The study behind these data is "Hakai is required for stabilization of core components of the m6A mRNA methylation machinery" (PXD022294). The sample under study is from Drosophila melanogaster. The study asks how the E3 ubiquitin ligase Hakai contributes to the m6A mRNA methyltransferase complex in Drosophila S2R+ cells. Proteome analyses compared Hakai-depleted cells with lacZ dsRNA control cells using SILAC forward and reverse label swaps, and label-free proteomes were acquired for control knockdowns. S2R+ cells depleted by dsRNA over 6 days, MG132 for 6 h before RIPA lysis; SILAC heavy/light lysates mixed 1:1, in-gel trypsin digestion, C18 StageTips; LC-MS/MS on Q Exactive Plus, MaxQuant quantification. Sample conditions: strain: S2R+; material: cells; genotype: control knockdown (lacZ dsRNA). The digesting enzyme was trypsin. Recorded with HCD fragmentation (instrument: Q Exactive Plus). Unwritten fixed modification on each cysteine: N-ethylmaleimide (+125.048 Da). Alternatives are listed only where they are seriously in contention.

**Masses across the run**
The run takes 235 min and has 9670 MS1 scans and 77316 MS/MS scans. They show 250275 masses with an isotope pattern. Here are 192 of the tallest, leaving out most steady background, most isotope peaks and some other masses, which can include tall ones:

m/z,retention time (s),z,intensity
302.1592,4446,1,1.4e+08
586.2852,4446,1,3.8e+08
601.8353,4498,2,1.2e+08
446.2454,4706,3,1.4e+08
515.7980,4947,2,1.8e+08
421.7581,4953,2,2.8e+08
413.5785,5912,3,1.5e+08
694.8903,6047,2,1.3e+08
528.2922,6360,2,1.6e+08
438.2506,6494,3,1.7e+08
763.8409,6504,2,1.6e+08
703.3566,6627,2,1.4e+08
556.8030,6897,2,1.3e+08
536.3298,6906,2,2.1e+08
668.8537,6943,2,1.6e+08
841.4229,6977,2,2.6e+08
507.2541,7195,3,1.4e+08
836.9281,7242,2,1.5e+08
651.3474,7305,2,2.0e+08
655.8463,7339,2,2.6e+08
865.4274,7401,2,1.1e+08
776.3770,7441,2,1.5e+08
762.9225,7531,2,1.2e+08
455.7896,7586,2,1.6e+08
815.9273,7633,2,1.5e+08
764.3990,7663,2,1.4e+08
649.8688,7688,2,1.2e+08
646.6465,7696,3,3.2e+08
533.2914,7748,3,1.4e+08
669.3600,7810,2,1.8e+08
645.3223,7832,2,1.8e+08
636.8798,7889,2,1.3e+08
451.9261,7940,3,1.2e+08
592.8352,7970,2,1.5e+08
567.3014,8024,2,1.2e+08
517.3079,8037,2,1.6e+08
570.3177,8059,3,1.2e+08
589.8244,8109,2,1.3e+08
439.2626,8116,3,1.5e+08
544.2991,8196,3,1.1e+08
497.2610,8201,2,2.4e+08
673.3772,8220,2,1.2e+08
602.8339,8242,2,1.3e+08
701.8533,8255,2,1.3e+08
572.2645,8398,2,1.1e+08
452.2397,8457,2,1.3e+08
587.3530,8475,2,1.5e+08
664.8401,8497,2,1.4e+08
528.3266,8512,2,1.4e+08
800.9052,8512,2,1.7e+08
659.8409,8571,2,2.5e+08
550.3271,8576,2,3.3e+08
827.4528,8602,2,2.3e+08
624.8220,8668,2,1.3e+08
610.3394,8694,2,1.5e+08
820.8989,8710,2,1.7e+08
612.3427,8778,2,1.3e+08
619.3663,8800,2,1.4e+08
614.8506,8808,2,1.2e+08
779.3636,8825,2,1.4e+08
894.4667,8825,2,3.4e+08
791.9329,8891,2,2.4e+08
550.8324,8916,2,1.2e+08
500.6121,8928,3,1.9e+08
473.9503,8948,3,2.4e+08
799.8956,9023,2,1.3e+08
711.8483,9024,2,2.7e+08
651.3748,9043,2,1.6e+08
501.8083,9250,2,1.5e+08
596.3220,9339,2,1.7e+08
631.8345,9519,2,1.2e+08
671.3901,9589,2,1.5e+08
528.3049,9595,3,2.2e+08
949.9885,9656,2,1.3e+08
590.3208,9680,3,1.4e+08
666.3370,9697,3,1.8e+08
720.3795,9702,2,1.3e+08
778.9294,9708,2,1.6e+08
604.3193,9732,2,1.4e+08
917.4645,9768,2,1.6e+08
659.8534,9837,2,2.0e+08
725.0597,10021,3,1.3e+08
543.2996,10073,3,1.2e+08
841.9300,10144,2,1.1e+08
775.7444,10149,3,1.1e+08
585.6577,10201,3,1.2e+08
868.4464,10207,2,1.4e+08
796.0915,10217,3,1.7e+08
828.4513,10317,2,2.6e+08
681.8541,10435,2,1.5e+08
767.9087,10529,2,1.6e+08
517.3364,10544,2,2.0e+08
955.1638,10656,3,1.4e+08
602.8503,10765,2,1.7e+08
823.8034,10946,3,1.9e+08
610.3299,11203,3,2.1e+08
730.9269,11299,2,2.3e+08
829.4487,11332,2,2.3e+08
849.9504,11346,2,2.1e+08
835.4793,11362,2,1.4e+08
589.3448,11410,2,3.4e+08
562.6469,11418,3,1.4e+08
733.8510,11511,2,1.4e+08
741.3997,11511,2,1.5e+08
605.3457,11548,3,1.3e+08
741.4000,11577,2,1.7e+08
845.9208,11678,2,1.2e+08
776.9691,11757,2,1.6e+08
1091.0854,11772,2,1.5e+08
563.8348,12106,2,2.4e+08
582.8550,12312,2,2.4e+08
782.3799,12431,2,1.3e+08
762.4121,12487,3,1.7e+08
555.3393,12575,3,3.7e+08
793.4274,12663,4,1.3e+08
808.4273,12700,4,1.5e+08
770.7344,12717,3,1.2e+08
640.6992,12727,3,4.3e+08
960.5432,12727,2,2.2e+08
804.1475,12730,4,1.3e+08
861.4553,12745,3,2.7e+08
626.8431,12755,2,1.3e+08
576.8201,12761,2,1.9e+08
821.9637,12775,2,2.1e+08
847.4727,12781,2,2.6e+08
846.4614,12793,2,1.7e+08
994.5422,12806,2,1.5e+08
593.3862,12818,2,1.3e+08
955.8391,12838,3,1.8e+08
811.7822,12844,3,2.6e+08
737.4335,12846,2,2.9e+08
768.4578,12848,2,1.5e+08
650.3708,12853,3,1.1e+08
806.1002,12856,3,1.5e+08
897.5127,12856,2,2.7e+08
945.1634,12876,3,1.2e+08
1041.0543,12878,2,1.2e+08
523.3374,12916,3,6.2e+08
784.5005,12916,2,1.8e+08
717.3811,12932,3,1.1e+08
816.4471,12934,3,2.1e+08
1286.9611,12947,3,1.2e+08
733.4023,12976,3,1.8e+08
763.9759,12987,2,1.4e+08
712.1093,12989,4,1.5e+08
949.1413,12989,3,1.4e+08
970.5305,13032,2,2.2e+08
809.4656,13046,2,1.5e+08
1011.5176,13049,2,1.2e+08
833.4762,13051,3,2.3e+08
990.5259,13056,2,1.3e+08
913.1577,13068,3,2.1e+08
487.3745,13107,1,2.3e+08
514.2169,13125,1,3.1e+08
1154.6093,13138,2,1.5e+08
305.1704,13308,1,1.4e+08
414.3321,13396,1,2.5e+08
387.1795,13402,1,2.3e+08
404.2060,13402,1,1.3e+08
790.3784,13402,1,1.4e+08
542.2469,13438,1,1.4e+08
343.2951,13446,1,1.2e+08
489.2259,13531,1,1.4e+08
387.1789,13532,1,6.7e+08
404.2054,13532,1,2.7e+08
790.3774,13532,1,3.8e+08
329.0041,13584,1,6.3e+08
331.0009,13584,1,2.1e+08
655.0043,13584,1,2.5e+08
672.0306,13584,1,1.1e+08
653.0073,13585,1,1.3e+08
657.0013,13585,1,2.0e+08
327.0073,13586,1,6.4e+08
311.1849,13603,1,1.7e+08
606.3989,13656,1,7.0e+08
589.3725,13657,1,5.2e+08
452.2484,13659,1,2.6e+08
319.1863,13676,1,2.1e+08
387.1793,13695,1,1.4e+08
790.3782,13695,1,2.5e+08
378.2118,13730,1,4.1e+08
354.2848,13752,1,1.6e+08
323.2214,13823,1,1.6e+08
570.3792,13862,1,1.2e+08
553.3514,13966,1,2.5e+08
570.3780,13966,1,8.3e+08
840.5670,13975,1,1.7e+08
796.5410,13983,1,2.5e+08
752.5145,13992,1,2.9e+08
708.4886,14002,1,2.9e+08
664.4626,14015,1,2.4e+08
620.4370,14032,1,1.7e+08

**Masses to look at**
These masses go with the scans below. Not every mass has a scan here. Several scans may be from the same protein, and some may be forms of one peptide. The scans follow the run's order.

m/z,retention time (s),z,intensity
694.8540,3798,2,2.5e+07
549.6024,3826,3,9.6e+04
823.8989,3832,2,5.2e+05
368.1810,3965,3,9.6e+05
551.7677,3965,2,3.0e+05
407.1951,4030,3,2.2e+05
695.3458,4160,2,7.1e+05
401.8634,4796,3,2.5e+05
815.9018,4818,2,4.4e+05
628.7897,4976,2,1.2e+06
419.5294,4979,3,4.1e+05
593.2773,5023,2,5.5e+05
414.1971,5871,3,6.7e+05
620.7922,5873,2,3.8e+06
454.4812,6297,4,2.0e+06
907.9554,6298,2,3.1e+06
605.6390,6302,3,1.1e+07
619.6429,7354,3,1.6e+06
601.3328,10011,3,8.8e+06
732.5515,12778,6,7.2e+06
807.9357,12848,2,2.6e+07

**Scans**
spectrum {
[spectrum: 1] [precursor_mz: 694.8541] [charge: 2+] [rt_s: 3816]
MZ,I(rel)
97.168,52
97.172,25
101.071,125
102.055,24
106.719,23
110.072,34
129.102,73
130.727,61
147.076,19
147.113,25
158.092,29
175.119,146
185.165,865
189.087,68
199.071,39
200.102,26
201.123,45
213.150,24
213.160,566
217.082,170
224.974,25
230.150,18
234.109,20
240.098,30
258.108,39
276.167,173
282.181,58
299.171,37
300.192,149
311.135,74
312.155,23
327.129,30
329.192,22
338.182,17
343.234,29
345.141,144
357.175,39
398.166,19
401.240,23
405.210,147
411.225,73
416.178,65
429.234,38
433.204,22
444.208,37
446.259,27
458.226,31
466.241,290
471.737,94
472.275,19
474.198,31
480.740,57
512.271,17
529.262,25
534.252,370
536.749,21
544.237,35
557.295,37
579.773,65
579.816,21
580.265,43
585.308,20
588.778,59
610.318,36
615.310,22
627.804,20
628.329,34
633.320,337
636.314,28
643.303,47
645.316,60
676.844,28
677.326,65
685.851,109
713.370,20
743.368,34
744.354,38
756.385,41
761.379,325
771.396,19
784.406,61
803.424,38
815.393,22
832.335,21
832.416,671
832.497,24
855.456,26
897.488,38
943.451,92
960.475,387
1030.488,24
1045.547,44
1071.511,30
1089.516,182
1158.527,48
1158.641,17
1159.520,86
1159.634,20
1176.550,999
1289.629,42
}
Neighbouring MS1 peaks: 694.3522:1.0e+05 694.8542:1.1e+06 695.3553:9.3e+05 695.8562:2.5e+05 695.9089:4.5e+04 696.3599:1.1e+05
Peptide call: VLSEQAQVEETR
Confidence: 99%
Protein: Nuclear pore complex protein Nup154 (Nup154, Q9V463)
Identified fragments:
101.071 → immonium Q
102.055 → immonium E
158.092 → y1-NH3
175.119 → y1
185.165 → a2
189.087 → internal SE-CO
199.071 → internal SE-H2O
200.102 → internal QA
201.123 → internal LS
213.160 → b2
217.082 → internal SE
240.098 → internal EQ-H2O
258.108 → internal EQ
276.167 → y2
282.181 → b3-H2O
299.171 → internal AQV
300.192 → b3
327.129 → internal SEQ-H2O
345.141 → internal SEQ
357.175 → internal QVE
401.240 → a4
405.210 → y3
411.225 → b4-H2O
416.178 → internal SEQA
429.234 → b4
458.226 → internal LSEQ
471.737 → y8-H2O++
480.740 → y8++
534.252 → y4
536.749 → y9-NH3++
557.295 → b5
579.773 → y10-H2O++
580.265 → y10-NH3++
588.778 → y10++
610.318 → b6-H2O
615.310 → y5-H2O
628.329 → b6
633.320 → y5
636.314 → y11-H2O++
645.316 → y11++
685.851 → p-H2O++
743.368 → y6-H2O
744.354 → y6-NH3
756.385 → b7
761.379 → y6
815.393 → y7-NH3
832.416 → y7
855.456 → b8
943.451 → y8-NH3
960.475 → y8
1071.511 → y9-H2O
1089.516 → y9
1159.520 → y10-NH3
1176.550 → y10
1289.629 → y11

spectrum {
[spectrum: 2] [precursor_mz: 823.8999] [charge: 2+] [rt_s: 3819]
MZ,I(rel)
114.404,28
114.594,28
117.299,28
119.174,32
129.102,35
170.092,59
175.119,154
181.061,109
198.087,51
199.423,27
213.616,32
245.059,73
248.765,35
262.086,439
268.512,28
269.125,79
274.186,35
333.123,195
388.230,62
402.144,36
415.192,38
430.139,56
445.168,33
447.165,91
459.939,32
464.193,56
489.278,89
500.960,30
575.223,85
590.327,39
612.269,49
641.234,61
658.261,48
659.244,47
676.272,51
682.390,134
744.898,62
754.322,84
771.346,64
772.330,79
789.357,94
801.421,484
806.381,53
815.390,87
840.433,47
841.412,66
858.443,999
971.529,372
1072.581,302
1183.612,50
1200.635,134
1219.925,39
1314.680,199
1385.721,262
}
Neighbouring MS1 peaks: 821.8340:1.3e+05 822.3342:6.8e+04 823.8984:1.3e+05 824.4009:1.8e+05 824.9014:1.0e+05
Peptide call: NM[Oxidation]ANQTLGPNTTNVR
Confidence: 99%
Protein: Nuclear pore complex protein Nup154 (Nup154, Q9V463)
Identified fragments:
175.119 → y1
198.087 → b2-CH4SO
245.059 → b2-NH3
262.086 → b2
269.125 → b3-CH4SO
274.186 → y2
333.123 → b3
388.230 → y3
415.192 → internal ANQT
430.139 → b4-NH3
447.165 → b4
489.278 → y4
575.223 → b5
590.327 → y5
612.269 → b6-CH4SO
658.261 → b6-H2O
659.244 → b6-NH3
676.272 → b6
771.346 → b7-H2O
772.330 → b7-NH3
789.357 → b7
801.421 → y7
815.390 → p-NH3++
840.433 → y8-H2O
841.412 → y8-NH3
858.443 → y8
971.529 → y9
1072.581 → y10
1183.612 → y11-NH3
1200.635 → y11
1314.680 → y12
1385.721 → y13

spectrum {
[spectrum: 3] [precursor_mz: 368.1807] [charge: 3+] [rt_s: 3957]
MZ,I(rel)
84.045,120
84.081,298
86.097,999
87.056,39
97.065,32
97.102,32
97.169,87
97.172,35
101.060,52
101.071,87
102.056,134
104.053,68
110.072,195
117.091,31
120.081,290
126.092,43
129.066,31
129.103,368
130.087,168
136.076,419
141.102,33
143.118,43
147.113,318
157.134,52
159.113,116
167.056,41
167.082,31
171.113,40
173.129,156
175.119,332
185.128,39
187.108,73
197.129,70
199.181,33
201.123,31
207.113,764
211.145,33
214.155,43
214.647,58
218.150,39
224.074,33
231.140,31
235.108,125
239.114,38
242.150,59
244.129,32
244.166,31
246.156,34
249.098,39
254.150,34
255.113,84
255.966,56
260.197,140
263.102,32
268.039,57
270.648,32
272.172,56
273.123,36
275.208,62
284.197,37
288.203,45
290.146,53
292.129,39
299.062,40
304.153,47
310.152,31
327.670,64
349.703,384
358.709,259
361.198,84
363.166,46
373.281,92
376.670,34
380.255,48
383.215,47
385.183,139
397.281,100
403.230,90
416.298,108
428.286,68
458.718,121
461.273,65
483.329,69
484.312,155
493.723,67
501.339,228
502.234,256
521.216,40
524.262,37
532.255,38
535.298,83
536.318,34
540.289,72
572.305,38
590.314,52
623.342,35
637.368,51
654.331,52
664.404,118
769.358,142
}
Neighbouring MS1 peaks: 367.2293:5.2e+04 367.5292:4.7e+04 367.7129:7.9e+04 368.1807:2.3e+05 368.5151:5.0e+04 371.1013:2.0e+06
Peptide call: VSFDNHLDR
Confidence: 99%
Protein: Nuclear pore complex protein Nup154 (Nup154, Q9V463)
Identified fragments:
86.097 → immonium L/I
87.056 → immonium N
110.072 → immonium H
120.081 → immonium F
159.113 → a2
175.119 → y1
187.108 → b2
270.648 → y4++
273.123 → y2-NH3
290.146 → y2
327.670 → y5++
376.670 → y6-NH3++
385.183 → y6++
403.230 → y3
458.718 → y7++
493.723 → y8-NH3++
502.234 → y8++
540.289 → y4
654.331 → y5
769.358 → y6

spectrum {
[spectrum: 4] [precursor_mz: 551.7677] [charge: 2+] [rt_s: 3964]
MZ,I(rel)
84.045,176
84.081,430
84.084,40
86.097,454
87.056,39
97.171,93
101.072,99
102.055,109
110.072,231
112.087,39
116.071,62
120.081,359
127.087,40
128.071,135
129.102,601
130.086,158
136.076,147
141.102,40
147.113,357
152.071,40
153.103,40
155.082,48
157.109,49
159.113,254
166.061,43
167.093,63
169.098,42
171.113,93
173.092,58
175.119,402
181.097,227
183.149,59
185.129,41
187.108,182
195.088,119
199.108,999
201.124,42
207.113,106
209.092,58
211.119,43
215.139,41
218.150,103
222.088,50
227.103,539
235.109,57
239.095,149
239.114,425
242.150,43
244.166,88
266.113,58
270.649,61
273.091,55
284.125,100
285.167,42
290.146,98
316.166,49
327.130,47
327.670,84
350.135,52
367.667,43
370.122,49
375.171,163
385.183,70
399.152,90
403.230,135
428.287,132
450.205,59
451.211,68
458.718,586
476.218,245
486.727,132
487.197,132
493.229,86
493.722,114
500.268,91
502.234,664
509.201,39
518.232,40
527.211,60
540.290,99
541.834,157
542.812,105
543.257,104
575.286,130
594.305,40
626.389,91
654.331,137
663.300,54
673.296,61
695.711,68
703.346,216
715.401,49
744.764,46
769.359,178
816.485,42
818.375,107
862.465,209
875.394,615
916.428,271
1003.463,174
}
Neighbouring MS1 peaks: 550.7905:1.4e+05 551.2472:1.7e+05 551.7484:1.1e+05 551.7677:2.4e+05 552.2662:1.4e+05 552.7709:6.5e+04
Same neutral mass as scan 3, at another charge and at about the same time. Recurring here: scan 3's y4, y4++, y5, y5++, y6, y6++, y7++ and y8++.
Peptide call: VSFDNHLDR
Confidence: 99%
Protein: Nuclear pore complex protein Nup154 (Nup154, Q9V463)
Identified fragments:
86.097 → immonium L/I
87.056 → immonium N
110.072 → immonium H
112.087 → immonium R-NH3
120.081 → immonium F
157.109 → y1-H2O
159.113 → a2
169.098 → b2-H2O
175.119 → y1
187.108 → b2
270.649 → y4++
290.146 → y2
316.166 → b3-H2O
327.670 → y5++
350.135 → internal SFD
385.183 → y6++
403.230 → y3
450.205 → y7-NH3++
458.718 → y7++
493.229 → y8-H2O++
493.722 → y8-NH3++
502.234 → y8++
540.290 → y4
543.257 → p-NH3++
654.331 → y5
769.359 → y6
916.428 → y7
1003.463 → y8

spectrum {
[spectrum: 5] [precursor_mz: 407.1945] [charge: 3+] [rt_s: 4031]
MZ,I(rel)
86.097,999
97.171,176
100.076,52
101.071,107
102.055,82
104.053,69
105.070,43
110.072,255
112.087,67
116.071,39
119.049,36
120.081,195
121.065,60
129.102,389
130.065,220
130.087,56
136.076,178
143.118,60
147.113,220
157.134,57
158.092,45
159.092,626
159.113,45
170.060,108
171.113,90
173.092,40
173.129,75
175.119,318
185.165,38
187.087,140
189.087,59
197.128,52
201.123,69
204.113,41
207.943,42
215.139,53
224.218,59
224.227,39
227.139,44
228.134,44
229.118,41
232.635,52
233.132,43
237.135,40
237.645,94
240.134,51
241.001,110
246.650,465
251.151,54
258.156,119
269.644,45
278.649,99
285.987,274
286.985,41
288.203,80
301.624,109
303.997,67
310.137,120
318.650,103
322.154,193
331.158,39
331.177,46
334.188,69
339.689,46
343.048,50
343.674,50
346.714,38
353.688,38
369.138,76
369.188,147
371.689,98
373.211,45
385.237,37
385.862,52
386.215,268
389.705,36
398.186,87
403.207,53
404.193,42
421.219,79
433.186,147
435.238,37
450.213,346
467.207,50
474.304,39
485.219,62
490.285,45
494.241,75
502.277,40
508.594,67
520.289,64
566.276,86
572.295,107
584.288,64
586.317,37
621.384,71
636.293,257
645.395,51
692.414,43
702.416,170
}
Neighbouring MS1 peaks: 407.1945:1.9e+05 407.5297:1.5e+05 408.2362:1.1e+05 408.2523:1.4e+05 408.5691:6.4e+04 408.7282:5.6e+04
Peptide call: M[Oxidation]LHSVWQM[Oxidation]R
Confidence: 99%
Protein: Nuclear pore complex protein Nup154 (Nup154, Q9V463)
Identified fragments:
86.097 → immonium L/I
101.071 → immonium Q
104.053 → immonium M
110.072 → immonium H
112.087 → immonium R-NH3
158.092 → y1-NH3
159.092 → immonium W
175.119 → y1
197.128 → b2-CH4SO
233.132 → a2
258.156 → y2-CH4SO
310.137 → y4-NH3++
318.650 → y4++
322.154 → y2
334.188 → b3-CH4SO
385.862 → p-CH4SO+++
386.215 → y3-CH4SO
398.186 → b3
421.219 → b4-CH4SO
433.186 → y3-NH3
450.213 → y3
467.207 → b4-H2O
485.219 → b4
520.289 → b5-CH4SO
566.276 → b5-H2O
572.295 → y4-CH4SO
584.288 → b5
636.293 → y4

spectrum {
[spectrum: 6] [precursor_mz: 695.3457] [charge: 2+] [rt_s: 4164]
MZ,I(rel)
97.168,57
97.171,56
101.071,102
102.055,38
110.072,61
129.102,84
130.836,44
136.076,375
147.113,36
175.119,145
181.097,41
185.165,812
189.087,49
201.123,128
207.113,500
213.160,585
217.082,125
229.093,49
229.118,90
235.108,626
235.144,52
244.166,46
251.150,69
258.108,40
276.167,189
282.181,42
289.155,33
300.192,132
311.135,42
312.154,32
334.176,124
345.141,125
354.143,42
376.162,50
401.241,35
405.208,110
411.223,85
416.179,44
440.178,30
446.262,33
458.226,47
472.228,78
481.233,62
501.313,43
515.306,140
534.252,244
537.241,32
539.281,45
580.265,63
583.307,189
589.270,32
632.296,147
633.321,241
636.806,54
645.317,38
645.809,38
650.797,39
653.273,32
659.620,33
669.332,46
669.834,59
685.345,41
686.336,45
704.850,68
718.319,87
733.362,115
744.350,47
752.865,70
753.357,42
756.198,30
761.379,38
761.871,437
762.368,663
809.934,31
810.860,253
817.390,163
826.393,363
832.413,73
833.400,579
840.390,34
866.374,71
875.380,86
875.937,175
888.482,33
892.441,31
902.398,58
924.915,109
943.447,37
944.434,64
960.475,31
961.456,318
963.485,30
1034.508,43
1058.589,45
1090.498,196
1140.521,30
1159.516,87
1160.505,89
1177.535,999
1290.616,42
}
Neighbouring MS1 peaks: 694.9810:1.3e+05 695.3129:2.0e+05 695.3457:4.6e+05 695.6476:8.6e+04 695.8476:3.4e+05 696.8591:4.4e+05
Relative to scan 1, this peptide measures about 0.98 Da heavier. The peaks in common include scan 1's b2, b3, y1, y2, y3, y4 and y5. Moved by the same mass, divided by the ion's charge: scan 1's y6 to 762.368, y7 to 833.400, y8 to 961.456, y8++ to 481.233, y9 to 1090.498.
Peptide call: VLSEQAQ[Deamidated]VEETR
Confidence: 99%
Protein: Nuclear pore complex protein Nup154 (Nup154, Q9V463)
Identified fragments:
101.071 → immonium Q
102.055 → immonium E
175.119 → y1
185.165 → a2
189.087 → internal SE-CO
201.123 → internal LS
213.160 → b2
217.082 → internal SE
229.118 → internal Q[Deamidated]V
258.108 → internal EQ
276.167 → y2
282.181 → b3-H2O
300.192 → b3
345.141 → internal SEQ
405.208 → y3
411.223 → b4-H2O
416.179 → internal SEQA
458.226 → internal LSEQ
472.228 → y8-H2O++
481.233 → y8++
534.252 → y4
537.241 → y9-NH3++
539.281 → b5-H2O
580.265 → y10-H2O++
589.270 → y10++
633.321 → y5
636.806 → y11-H2O++
645.809 → y11++
686.336 → p-H2O++
744.350 → y6-H2O
762.368 → y6
833.400 → y7
943.447 → y8-H2O
944.434 → y8-NH3
961.456 → y8
1090.498 → y9
1159.516 → y10-H2O
1160.505 → y10-NH3
1177.535 → y10
1290.616 → y11

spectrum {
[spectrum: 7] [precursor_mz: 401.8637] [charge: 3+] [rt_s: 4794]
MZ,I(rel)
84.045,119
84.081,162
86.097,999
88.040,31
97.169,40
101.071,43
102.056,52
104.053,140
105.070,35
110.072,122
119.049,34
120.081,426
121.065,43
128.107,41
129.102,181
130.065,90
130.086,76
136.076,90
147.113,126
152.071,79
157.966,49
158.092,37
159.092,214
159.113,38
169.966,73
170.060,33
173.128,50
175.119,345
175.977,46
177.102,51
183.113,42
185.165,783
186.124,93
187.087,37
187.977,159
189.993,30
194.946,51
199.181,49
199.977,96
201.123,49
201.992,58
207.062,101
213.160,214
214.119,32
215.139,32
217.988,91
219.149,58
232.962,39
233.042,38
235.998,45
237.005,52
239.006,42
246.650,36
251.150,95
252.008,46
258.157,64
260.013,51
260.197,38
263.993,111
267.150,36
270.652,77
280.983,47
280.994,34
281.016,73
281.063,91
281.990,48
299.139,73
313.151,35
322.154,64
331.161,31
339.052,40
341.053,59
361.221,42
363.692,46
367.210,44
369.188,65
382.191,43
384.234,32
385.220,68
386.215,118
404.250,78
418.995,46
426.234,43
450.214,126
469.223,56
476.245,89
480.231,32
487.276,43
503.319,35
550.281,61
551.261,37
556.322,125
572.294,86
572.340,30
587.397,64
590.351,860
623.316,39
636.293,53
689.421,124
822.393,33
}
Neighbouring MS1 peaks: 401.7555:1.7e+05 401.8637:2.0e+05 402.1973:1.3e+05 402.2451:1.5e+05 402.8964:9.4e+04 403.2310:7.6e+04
Against scan 5, this peptide measures about 15.99 Da lighter. The peaks in common include scan 5's y1, y2, y3 and y4. Shifted by that mass: scan 5's b3 to 382.191, b4 to 469.223.
Peptide call: MLHSVWQM[Oxidation]R
Confidence: 99%
Protein: Nuclear pore complex protein Nup154 (Nup154, Q9V463)
Identified fragments:
84.045 → immonium Q-NH3
86.097 → immonium L/I
101.071 → immonium Q
104.053 → immonium M
110.072 → immonium H
158.092 → y1-NH3
159.092 → immonium W
175.119 → y1
258.157 → y2-CH4SO
322.154 → y2
382.191 → b3
386.215 → y3-CH4SO
450.214 → y3
469.223 → b4
480.231 → y7++
550.281 → b5-H2O
572.294 → y4-CH4SO
636.293 → y4
822.393 → y6
Likely co-fragmented peptide: LVSVGSIK [z=2] - y1 147.113, b2 213.160, y2 260.197, y4 404.250, y5 503.319, y6 590.351, y7 689.421

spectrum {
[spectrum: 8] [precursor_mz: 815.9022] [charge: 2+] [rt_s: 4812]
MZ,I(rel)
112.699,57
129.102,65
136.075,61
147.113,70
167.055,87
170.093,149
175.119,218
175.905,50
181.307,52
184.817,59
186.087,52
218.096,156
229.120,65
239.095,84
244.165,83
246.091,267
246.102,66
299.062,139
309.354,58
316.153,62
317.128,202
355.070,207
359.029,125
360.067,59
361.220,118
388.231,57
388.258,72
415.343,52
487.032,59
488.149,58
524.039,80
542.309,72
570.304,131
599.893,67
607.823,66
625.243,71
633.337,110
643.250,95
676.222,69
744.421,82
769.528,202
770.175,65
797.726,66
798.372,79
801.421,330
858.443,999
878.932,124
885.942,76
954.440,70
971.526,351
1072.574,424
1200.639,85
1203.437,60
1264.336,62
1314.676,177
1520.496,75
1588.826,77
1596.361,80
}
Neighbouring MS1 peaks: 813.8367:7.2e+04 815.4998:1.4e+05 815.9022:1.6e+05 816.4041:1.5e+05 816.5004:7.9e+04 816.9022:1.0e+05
Compared with scan 2, the neutral mass is about 16.00 Da lighter. Shared peaks include that scan's y1, y3, y7, y8, y9, y10, y11 and y12. Shifted by that mass: scan 2's b2 to 246.091, b3 to 317.128.
Peptide call: NMANQTLGPNTTNVR
Confidence: 99%
Protein: Nuclear pore complex protein Nup154 (Nup154, Q9V463)
Identified fragments:
175.119 → y1
186.087 → internal AN
218.096 → a2
246.091 → b2
317.128 → b3
388.231 → y3
643.250 → b6-NH3
801.421 → y7
858.443 → y8
971.526 → y9
1072.574 → y10
1200.639 → y11
1314.676 → y12

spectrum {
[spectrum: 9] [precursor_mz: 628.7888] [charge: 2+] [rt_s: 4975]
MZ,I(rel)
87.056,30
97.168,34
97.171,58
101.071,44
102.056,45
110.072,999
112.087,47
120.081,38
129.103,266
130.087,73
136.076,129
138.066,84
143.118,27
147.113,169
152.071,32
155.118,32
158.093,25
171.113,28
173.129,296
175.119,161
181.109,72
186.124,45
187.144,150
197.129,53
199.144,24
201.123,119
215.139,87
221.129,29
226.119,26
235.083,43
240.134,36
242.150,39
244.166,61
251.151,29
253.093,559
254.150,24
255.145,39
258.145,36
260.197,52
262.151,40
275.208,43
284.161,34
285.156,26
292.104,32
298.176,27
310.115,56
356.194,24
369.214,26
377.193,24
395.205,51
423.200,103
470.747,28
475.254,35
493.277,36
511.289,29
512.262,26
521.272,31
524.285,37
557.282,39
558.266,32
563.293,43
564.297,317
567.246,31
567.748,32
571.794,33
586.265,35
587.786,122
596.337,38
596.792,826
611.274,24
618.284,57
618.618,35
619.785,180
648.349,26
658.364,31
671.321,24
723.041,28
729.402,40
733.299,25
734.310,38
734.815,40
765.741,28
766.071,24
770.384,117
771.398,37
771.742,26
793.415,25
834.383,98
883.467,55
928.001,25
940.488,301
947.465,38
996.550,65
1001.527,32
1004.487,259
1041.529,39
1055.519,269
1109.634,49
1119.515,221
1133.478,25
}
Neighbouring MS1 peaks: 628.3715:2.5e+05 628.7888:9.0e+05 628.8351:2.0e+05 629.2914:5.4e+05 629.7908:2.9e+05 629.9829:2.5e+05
Peptide call: HDGLYM[Oxidation]YVSR
Confidence: 99%
Protein: Nuclear pore complex protein Nup154 (Nup154, Q9V463)
Identified fragments:
110.072 → immonium H
112.087 → immonium R-NH3
136.076 → immonium Y
158.093 → y1-NH3
175.119 → y1
235.083 → b2-H2O
253.093 → b2
262.151 → y2
292.104 → b3-H2O
310.115 → b3
395.205 → a4
423.200 → b4
524.285 → y4
558.266 → a5
586.265 → b5
596.792 → p-CH4SO++
619.785 → p-H2O++
671.321 → y5
733.299 → b6
770.384 → y6-CH4SO
834.383 → y6
883.467 → y7-CH4SO
940.488 → y8-CH4SO
947.465 → y7
1004.487 → y8
1055.519 → y9-CH4SO
1119.515 → y9

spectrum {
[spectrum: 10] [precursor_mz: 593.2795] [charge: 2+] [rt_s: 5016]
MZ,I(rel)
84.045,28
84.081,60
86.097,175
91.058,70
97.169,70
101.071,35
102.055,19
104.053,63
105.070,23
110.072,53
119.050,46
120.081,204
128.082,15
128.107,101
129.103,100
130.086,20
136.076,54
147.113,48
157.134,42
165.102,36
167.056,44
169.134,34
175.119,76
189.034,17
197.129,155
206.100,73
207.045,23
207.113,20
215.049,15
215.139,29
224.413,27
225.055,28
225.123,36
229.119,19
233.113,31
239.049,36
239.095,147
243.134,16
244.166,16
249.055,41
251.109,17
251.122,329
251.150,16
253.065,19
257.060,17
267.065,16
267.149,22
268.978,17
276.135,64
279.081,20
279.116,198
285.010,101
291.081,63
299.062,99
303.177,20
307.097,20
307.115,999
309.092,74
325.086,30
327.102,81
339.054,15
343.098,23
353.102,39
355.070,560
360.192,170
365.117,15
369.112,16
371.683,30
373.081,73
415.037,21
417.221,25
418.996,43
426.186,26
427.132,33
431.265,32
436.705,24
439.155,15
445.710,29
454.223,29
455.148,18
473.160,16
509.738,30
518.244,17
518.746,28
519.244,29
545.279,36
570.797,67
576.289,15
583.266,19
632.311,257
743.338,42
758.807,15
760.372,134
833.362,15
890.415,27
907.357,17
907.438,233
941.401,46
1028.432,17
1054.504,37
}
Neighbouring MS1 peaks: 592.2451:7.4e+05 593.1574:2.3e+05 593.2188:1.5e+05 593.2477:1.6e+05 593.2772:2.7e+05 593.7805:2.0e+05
Peptide call: MFFQSQNQR
Confidence: 99%
Protein: Nuclear pore complex protein Nup154 (Nup154, Q9V463)
Identified fragments:
84.045 → immonium Q-NH3
101.071 → immonium Q
104.053 → immonium M
120.081 → immonium F
175.119 → y1
251.122 → a2
279.116 → b2
303.177 → y2
371.683 → y6-H2O++
417.221 → y3
426.186 → b3
445.710 → y7-NH3++
454.223 → y7++
519.244 → y8-NH3++
545.279 → y4
632.311 → y5
743.338 → y6-NH3
760.372 → y6
890.415 → y7-NH3
907.438 → y7
1054.504 → y8

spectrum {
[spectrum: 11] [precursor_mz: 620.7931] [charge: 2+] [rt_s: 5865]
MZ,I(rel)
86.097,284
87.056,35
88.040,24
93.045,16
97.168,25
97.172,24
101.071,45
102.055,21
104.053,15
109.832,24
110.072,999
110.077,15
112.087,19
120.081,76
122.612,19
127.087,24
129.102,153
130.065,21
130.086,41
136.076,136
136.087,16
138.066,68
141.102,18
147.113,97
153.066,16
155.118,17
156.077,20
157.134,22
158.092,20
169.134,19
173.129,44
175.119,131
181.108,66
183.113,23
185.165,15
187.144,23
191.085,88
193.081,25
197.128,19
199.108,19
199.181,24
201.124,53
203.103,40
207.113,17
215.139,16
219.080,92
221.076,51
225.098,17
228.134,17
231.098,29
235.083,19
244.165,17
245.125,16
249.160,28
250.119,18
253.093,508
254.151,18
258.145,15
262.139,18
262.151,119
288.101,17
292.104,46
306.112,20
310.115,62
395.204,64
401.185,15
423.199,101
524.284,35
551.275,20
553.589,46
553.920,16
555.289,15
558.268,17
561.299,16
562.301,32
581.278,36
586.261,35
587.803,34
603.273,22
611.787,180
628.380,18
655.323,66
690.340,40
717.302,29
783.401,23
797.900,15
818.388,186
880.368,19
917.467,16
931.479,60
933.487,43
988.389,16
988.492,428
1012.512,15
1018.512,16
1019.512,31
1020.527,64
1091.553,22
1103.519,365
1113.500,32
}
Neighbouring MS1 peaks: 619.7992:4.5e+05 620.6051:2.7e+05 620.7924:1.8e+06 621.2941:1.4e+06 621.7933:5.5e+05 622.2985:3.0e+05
Relative to scan 9, the neutral mass is about 15.99 Da lighter. Recurring here: scan 9's b2, b3, b4, b5, y1, y2 and y4. Moved by the same mass: that scan's b6 to 717.302, y5 to 655.323, y6 to 818.388, y7 to 931.479, y8 to 988.492.
Peptide call: HDGLYMYVSR
Confidence: 99%
Protein: Nuclear pore complex protein Nup154 (Nup154, Q9V463)
Identified fragments:
86.097 → immonium L/I
88.040 → immonium D
104.053 → immonium M
110.072 → immonium H
112.087 → immonium R-NH3
136.076 → immonium Y
158.092 → y1-NH3
175.119 → y1
225.098 → a2
235.083 → b2-H2O
245.125 → y2-NH3
253.093 → b2
262.151 → y2
292.104 → b3-H2O
310.115 → b3
395.204 → a4
401.185 → y6-NH3++
423.199 → b4
524.284 → y4
558.268 → a5
586.261 → b5
611.787 → p-H2O++
655.323 → y5
717.302 → b6
818.388 → y6
880.368 → b7
931.479 → y7
988.492 → y8
1103.519 → y9

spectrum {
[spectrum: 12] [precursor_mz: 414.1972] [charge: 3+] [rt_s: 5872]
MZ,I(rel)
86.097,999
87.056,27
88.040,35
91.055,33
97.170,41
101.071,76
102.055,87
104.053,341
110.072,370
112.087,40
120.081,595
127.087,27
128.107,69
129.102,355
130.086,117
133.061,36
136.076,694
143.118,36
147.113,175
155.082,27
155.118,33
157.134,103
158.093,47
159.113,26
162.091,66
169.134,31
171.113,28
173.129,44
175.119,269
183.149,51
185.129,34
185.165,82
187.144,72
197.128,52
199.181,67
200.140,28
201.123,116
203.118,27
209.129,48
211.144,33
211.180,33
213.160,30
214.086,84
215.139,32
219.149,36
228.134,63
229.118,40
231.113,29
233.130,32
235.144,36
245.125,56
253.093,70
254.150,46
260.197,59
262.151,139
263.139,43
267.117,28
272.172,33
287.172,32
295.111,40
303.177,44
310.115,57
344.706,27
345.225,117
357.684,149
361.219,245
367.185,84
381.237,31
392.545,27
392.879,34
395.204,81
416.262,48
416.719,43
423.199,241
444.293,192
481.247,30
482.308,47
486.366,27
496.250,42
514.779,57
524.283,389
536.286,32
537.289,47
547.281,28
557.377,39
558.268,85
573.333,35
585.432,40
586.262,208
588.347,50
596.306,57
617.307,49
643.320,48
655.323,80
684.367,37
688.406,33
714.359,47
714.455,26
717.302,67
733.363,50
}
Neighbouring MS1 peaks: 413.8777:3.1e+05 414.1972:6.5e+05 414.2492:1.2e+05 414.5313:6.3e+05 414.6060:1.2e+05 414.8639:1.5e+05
The same neutral mass as scan 11, in a different charge state and at about the same time. Shared peaks include that scan's b3, b4, b5, b6, y1, y2, y4 and y5.
Peptide call: HDGLYMYVSR
Confidence: 99%
Protein: Nuclear pore complex protein Nup154 (Nup154, Q9V463)
Identified fragments:
86.097 → immonium L/I
88.040 → immonium D
104.053 → immonium M
110.072 → immonium H
112.087 → immonium R-NH3
136.076 → immonium Y
143.118 → internal GL-CO
158.093 → y1-NH3
171.113 → internal GL
175.119 → y1
235.144 → internal YV-CO
245.125 → y2-NH3
253.093 → b2
262.151 → y2
263.139 → internal YV
267.117 → internal YM-CO
295.111 → internal YM
310.115 → b3
361.219 → y3
395.204 → a4
423.199 → b4
524.283 → y4
558.268 → a5
586.262 → b5
655.323 → y5
717.302 → b6
Likely co-fragmented peptide: DLKAQQLVAVR [z=3] - b2 229.118, y3 345.225, y4 444.293, y5 557.377, b6 684.367

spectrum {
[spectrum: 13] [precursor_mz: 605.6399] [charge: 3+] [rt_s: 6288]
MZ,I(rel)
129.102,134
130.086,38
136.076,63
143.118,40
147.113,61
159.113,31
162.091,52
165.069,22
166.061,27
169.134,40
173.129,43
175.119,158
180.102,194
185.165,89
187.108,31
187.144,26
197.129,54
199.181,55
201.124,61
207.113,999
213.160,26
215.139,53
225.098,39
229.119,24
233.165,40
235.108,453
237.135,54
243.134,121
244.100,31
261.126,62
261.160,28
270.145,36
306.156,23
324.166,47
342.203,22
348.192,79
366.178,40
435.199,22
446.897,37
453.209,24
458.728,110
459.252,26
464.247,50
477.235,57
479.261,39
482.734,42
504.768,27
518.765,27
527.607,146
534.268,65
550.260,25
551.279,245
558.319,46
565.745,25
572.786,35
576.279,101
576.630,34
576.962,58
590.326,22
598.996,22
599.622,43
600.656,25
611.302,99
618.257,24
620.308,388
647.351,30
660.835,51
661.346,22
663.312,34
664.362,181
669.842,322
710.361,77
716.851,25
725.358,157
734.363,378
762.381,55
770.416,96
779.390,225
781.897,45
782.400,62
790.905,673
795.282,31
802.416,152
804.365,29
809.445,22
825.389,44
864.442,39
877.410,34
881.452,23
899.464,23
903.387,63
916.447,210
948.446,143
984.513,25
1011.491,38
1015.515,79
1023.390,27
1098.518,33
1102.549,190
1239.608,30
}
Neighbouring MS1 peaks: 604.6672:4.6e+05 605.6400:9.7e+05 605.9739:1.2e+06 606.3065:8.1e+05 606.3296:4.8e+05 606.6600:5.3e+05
Peptide call: SFLEVHSVHDISSTTR
Confidence: 99%
Protein: Nuclear pore complex protein Nup154 (Nup154, Q9V463)
Identified fragments:
159.113 → internal SV-CO
173.129 → internal IS-CO
175.119 → y1
187.108 → internal SV
201.124 → internal IS
207.113 → a2
215.139 → internal LE-CO
225.098 → internal HS
229.119 → internal EV
233.165 → internal FL-CO
235.108 → b2
237.135 → internal VH
243.134 → internal LE
261.160 → internal FL
306.156 → internal VHS-H2O
324.166 → internal VHS
342.203 → internal LEV
348.192 → b3
366.178 → internal EVH
453.209 → internal EVHS
458.728 → y8++
464.247 → y4
477.235 → b4
479.261 → internal LEVH
518.765 → b9++
527.607 → y14+++
551.279 → y5
576.279 → b10++
576.630 → y15+++
576.962 → y15+++ 13C
611.302 → y11-H2O++
620.308 → y11++
660.835 → y12-H2O++
664.362 → y6
669.842 → y12++
725.358 → y13-H2O++
734.363 → y13++
779.390 → y7
781.897 → y14-H2O++
782.400 → y14-H2O++ 13C
790.905 → y14++
864.442 → y15++
881.452 → b8-H2O
899.464 → b8
916.447 → y8
1015.515 → y9
1102.549 → y10
1239.608 → y11

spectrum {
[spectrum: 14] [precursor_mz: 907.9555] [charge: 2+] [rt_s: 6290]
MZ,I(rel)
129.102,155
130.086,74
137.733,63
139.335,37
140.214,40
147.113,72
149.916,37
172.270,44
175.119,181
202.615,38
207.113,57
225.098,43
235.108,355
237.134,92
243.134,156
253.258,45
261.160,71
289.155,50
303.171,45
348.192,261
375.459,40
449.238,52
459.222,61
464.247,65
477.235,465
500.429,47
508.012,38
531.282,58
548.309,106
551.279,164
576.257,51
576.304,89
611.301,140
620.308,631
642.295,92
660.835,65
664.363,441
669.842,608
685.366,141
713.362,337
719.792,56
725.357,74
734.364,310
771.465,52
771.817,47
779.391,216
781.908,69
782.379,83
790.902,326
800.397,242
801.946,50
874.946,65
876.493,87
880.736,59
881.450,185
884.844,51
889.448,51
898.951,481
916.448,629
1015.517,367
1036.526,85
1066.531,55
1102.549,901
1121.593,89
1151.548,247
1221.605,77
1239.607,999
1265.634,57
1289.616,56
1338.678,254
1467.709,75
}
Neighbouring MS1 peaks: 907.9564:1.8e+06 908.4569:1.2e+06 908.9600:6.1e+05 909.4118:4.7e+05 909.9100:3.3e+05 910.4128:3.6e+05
Same neutral mass as scan 13, in a different charge state and at about the same time. Recurring here: that scan's y8, y9, y10, y11, y11++, y12++, y13++ and y14++.
Peptide call: SFLEVHSVHDISSTTR
Confidence: 99%
Protein: Nuclear pore complex protein Nup154 (Nup154, Q9V463)
Identified fragments:
175.119 → y1
207.113 → a2
225.098 → internal HS
235.108 → b2
237.134 → internal VH
243.134 → internal LE
261.160 → internal FL
348.192 → b3
449.238 → a4
459.222 → b4-H2O
464.247 → y4
477.235 → b4
548.309 → a5
551.279 → y5
576.304 → b5
611.301 → y11-H2O++
620.308 → y11++
660.835 → y12-H2O++
664.363 → y6
669.842 → y12++
685.366 → a6
713.362 → b6
725.357 → y13-H2O++
734.364 → y13++
779.391 → y7
781.908 → y14-H2O++
782.379 → b7-H2O
790.902 → y14++
800.397 → b7
881.450 → b8-H2O
898.951 → p-H2O++
916.448 → y8
1015.517 → y9
1036.526 → b9
1102.549 → y10
1151.548 → b10
1221.605 → y11-H2O
1239.607 → y11
1338.678 → y12
1467.709 → y13

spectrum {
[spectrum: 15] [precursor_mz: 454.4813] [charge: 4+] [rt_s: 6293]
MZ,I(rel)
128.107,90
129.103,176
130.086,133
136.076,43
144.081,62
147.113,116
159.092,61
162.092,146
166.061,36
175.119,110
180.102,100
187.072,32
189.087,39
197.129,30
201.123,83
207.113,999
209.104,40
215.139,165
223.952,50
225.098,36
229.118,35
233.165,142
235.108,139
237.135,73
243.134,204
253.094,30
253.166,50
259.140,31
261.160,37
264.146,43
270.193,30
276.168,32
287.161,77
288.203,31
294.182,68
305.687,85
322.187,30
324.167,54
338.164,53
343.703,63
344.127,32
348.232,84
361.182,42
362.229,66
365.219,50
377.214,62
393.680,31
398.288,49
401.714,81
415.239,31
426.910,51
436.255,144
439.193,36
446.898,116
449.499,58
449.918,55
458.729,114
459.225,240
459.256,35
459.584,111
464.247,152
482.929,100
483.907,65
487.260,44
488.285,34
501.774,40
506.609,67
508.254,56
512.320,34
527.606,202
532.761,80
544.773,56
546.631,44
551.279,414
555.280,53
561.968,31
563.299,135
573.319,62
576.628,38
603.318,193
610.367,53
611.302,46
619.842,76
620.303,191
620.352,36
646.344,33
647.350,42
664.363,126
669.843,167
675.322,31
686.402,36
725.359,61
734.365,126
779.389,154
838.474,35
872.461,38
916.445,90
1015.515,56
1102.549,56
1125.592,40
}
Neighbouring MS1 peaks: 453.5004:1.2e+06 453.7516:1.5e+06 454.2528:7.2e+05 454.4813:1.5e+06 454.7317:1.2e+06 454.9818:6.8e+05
Same neutral mass as scan 14, at another charge and at about the same time. Recurring here: scan 14's y6, y7, y8, y9, y10, y11++, y12++ and y13++.
Peptide call: SFLEVHSVHDISSTTR
Confidence: 99%
Protein: Nuclear pore complex protein Nup154 (Nup154, Q9V463)
Identified fragments:
175.119 → y1
189.087 → internal ST
201.123 → internal IS
207.113 → a2
215.139 → internal LE-CO
225.098 → internal HS
229.118 → internal EV
233.165 → internal FL-CO
235.108 → b2
237.135 → internal VH
243.134 → internal LE
253.094 → internal HD
259.140 → y2-NH3
261.160 → internal FL
276.168 → y2
324.167 → internal VHS
377.214 → y3
439.193 → internal SVHD
446.898 → y12+++
458.729 → y8++
459.225 → b4-H2O
464.247 → y4
527.606 → y14+++
551.279 → y5
576.628 → y15+++
611.302 → y11-H2O++
620.303 → y11++
646.344 → y6-H2O
664.363 → y6
669.843 → y12++
725.359 → y13-H2O++
734.365 → y13++
779.389 → y7
916.445 → y8
1015.515 → y9
1102.549 → y10
Likely co-fragmented peptide: IRKPDLDTGELHAAFK [z=4] - y1 147.113, b2 270.193, y2 294.182, y3 365.219, b3 398.288, y4 436.255, b5 610.367, y6 686.402, b7 838.474, y8 872.461, b10 1125.592

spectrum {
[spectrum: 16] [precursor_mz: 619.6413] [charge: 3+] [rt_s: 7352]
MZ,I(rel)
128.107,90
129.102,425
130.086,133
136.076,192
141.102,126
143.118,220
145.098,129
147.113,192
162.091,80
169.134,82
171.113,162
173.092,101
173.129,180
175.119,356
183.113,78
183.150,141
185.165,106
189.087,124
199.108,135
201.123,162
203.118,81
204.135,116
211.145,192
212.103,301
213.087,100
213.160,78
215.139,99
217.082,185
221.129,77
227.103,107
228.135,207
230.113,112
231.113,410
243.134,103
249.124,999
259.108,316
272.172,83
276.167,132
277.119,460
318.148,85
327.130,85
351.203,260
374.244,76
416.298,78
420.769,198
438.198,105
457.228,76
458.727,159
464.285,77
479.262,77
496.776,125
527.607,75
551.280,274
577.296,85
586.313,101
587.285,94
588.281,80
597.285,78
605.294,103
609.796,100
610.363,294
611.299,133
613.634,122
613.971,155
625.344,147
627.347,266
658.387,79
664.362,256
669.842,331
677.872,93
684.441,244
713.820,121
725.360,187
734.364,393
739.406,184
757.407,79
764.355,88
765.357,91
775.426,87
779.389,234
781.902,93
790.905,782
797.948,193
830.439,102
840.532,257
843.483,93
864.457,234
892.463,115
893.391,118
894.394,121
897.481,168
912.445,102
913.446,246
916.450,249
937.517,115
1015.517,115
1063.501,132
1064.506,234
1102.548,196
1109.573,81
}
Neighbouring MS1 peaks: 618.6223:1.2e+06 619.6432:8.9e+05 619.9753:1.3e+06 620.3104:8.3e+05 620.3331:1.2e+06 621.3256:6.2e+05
Against scan 13, the neutral mass is about 42.00 Da heavier. The peaks in common include scan 13's y8, y8++, y9, y10, y12++, y13++, y14++ and y14+++. Moved by the same mass, divided by the ion's charge: that scan's b2 to 277.119, b10++ to 597.285.
Peptide call: [Acetyl]-SFLEVHSVHDISSTTR
Confidence: 85%
Protein: Nuclear pore complex protein Nup154 (Nup154, Q9V463)
Identified fragments:
175.119 → y1
249.124 → a2
259.108 → b2-H2O
276.167 → y2
277.119 → b2
458.727 → y8++
479.262 → internal LEVH
527.607 → y14+++
551.280 → y5
588.281 → b10-H2O++
597.285 → b10++
611.299 → y11-H2O++
613.634 → p-H2O+++
613.971 → p-NH3+++
664.362 → y6
669.842 → y12++
725.360 → y13-H2O++
734.364 → y13++
779.389 → y7
781.902 → y14-H2O++
790.905 → y14++
916.450 → y8
1015.517 → y9
1102.548 → y10

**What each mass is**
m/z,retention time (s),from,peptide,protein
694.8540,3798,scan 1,VLSEQAQVEETR,Nup154
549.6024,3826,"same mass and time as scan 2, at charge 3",NM[Oxidation]ANQTLGPNTTNVR,Nup154
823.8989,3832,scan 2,NM[Oxidation]ANQTLGPNTTNVR,Nup154
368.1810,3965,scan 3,VSFDNHLDR,Nup154
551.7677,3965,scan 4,VSFDNHLDR,Nup154
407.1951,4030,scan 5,M[Oxidation]LHSVWQM[Oxidation]R,Nup154
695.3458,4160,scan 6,VLSEQAQ[Deamidated]VEETR,Nup154
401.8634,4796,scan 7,MLHSVWQM[Oxidation]R,Nup154
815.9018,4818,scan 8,NMANQTLGPNTTNVR,Nup154
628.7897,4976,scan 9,HDGLYM[Oxidation]YVSR,Nup154
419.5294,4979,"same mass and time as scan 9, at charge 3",HDGLYM[Oxidation]YVSR,Nup154
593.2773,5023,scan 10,MFFQSQNQR,Nup154
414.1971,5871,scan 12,HDGLYMYVSR,Nup154
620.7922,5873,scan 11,HDGLYMYVSR,Nup154
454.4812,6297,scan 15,SFLEVHSVHDISSTTR,Nup154
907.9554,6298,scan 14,SFLEVHSVHDISSTTR,Nup154
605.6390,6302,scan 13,SFLEVHSVHDISSTTR,Nup154
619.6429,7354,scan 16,[Acetyl]-SFLEVHSVHDISSTTR,Nup154
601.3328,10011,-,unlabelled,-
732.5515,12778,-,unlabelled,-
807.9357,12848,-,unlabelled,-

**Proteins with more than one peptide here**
- Scans 1, 2, 3, 4, 5, 6, 7, 8, 9, 10, 11, 12, 13, 14, 15 and 16: 7 peptides of Nuclear pore complex protein Nup154 (Nup154, Q9V463). These scans cover residues 529-537, 586-600, 657-675, 702-726 and 747-758 of its 1365 residues.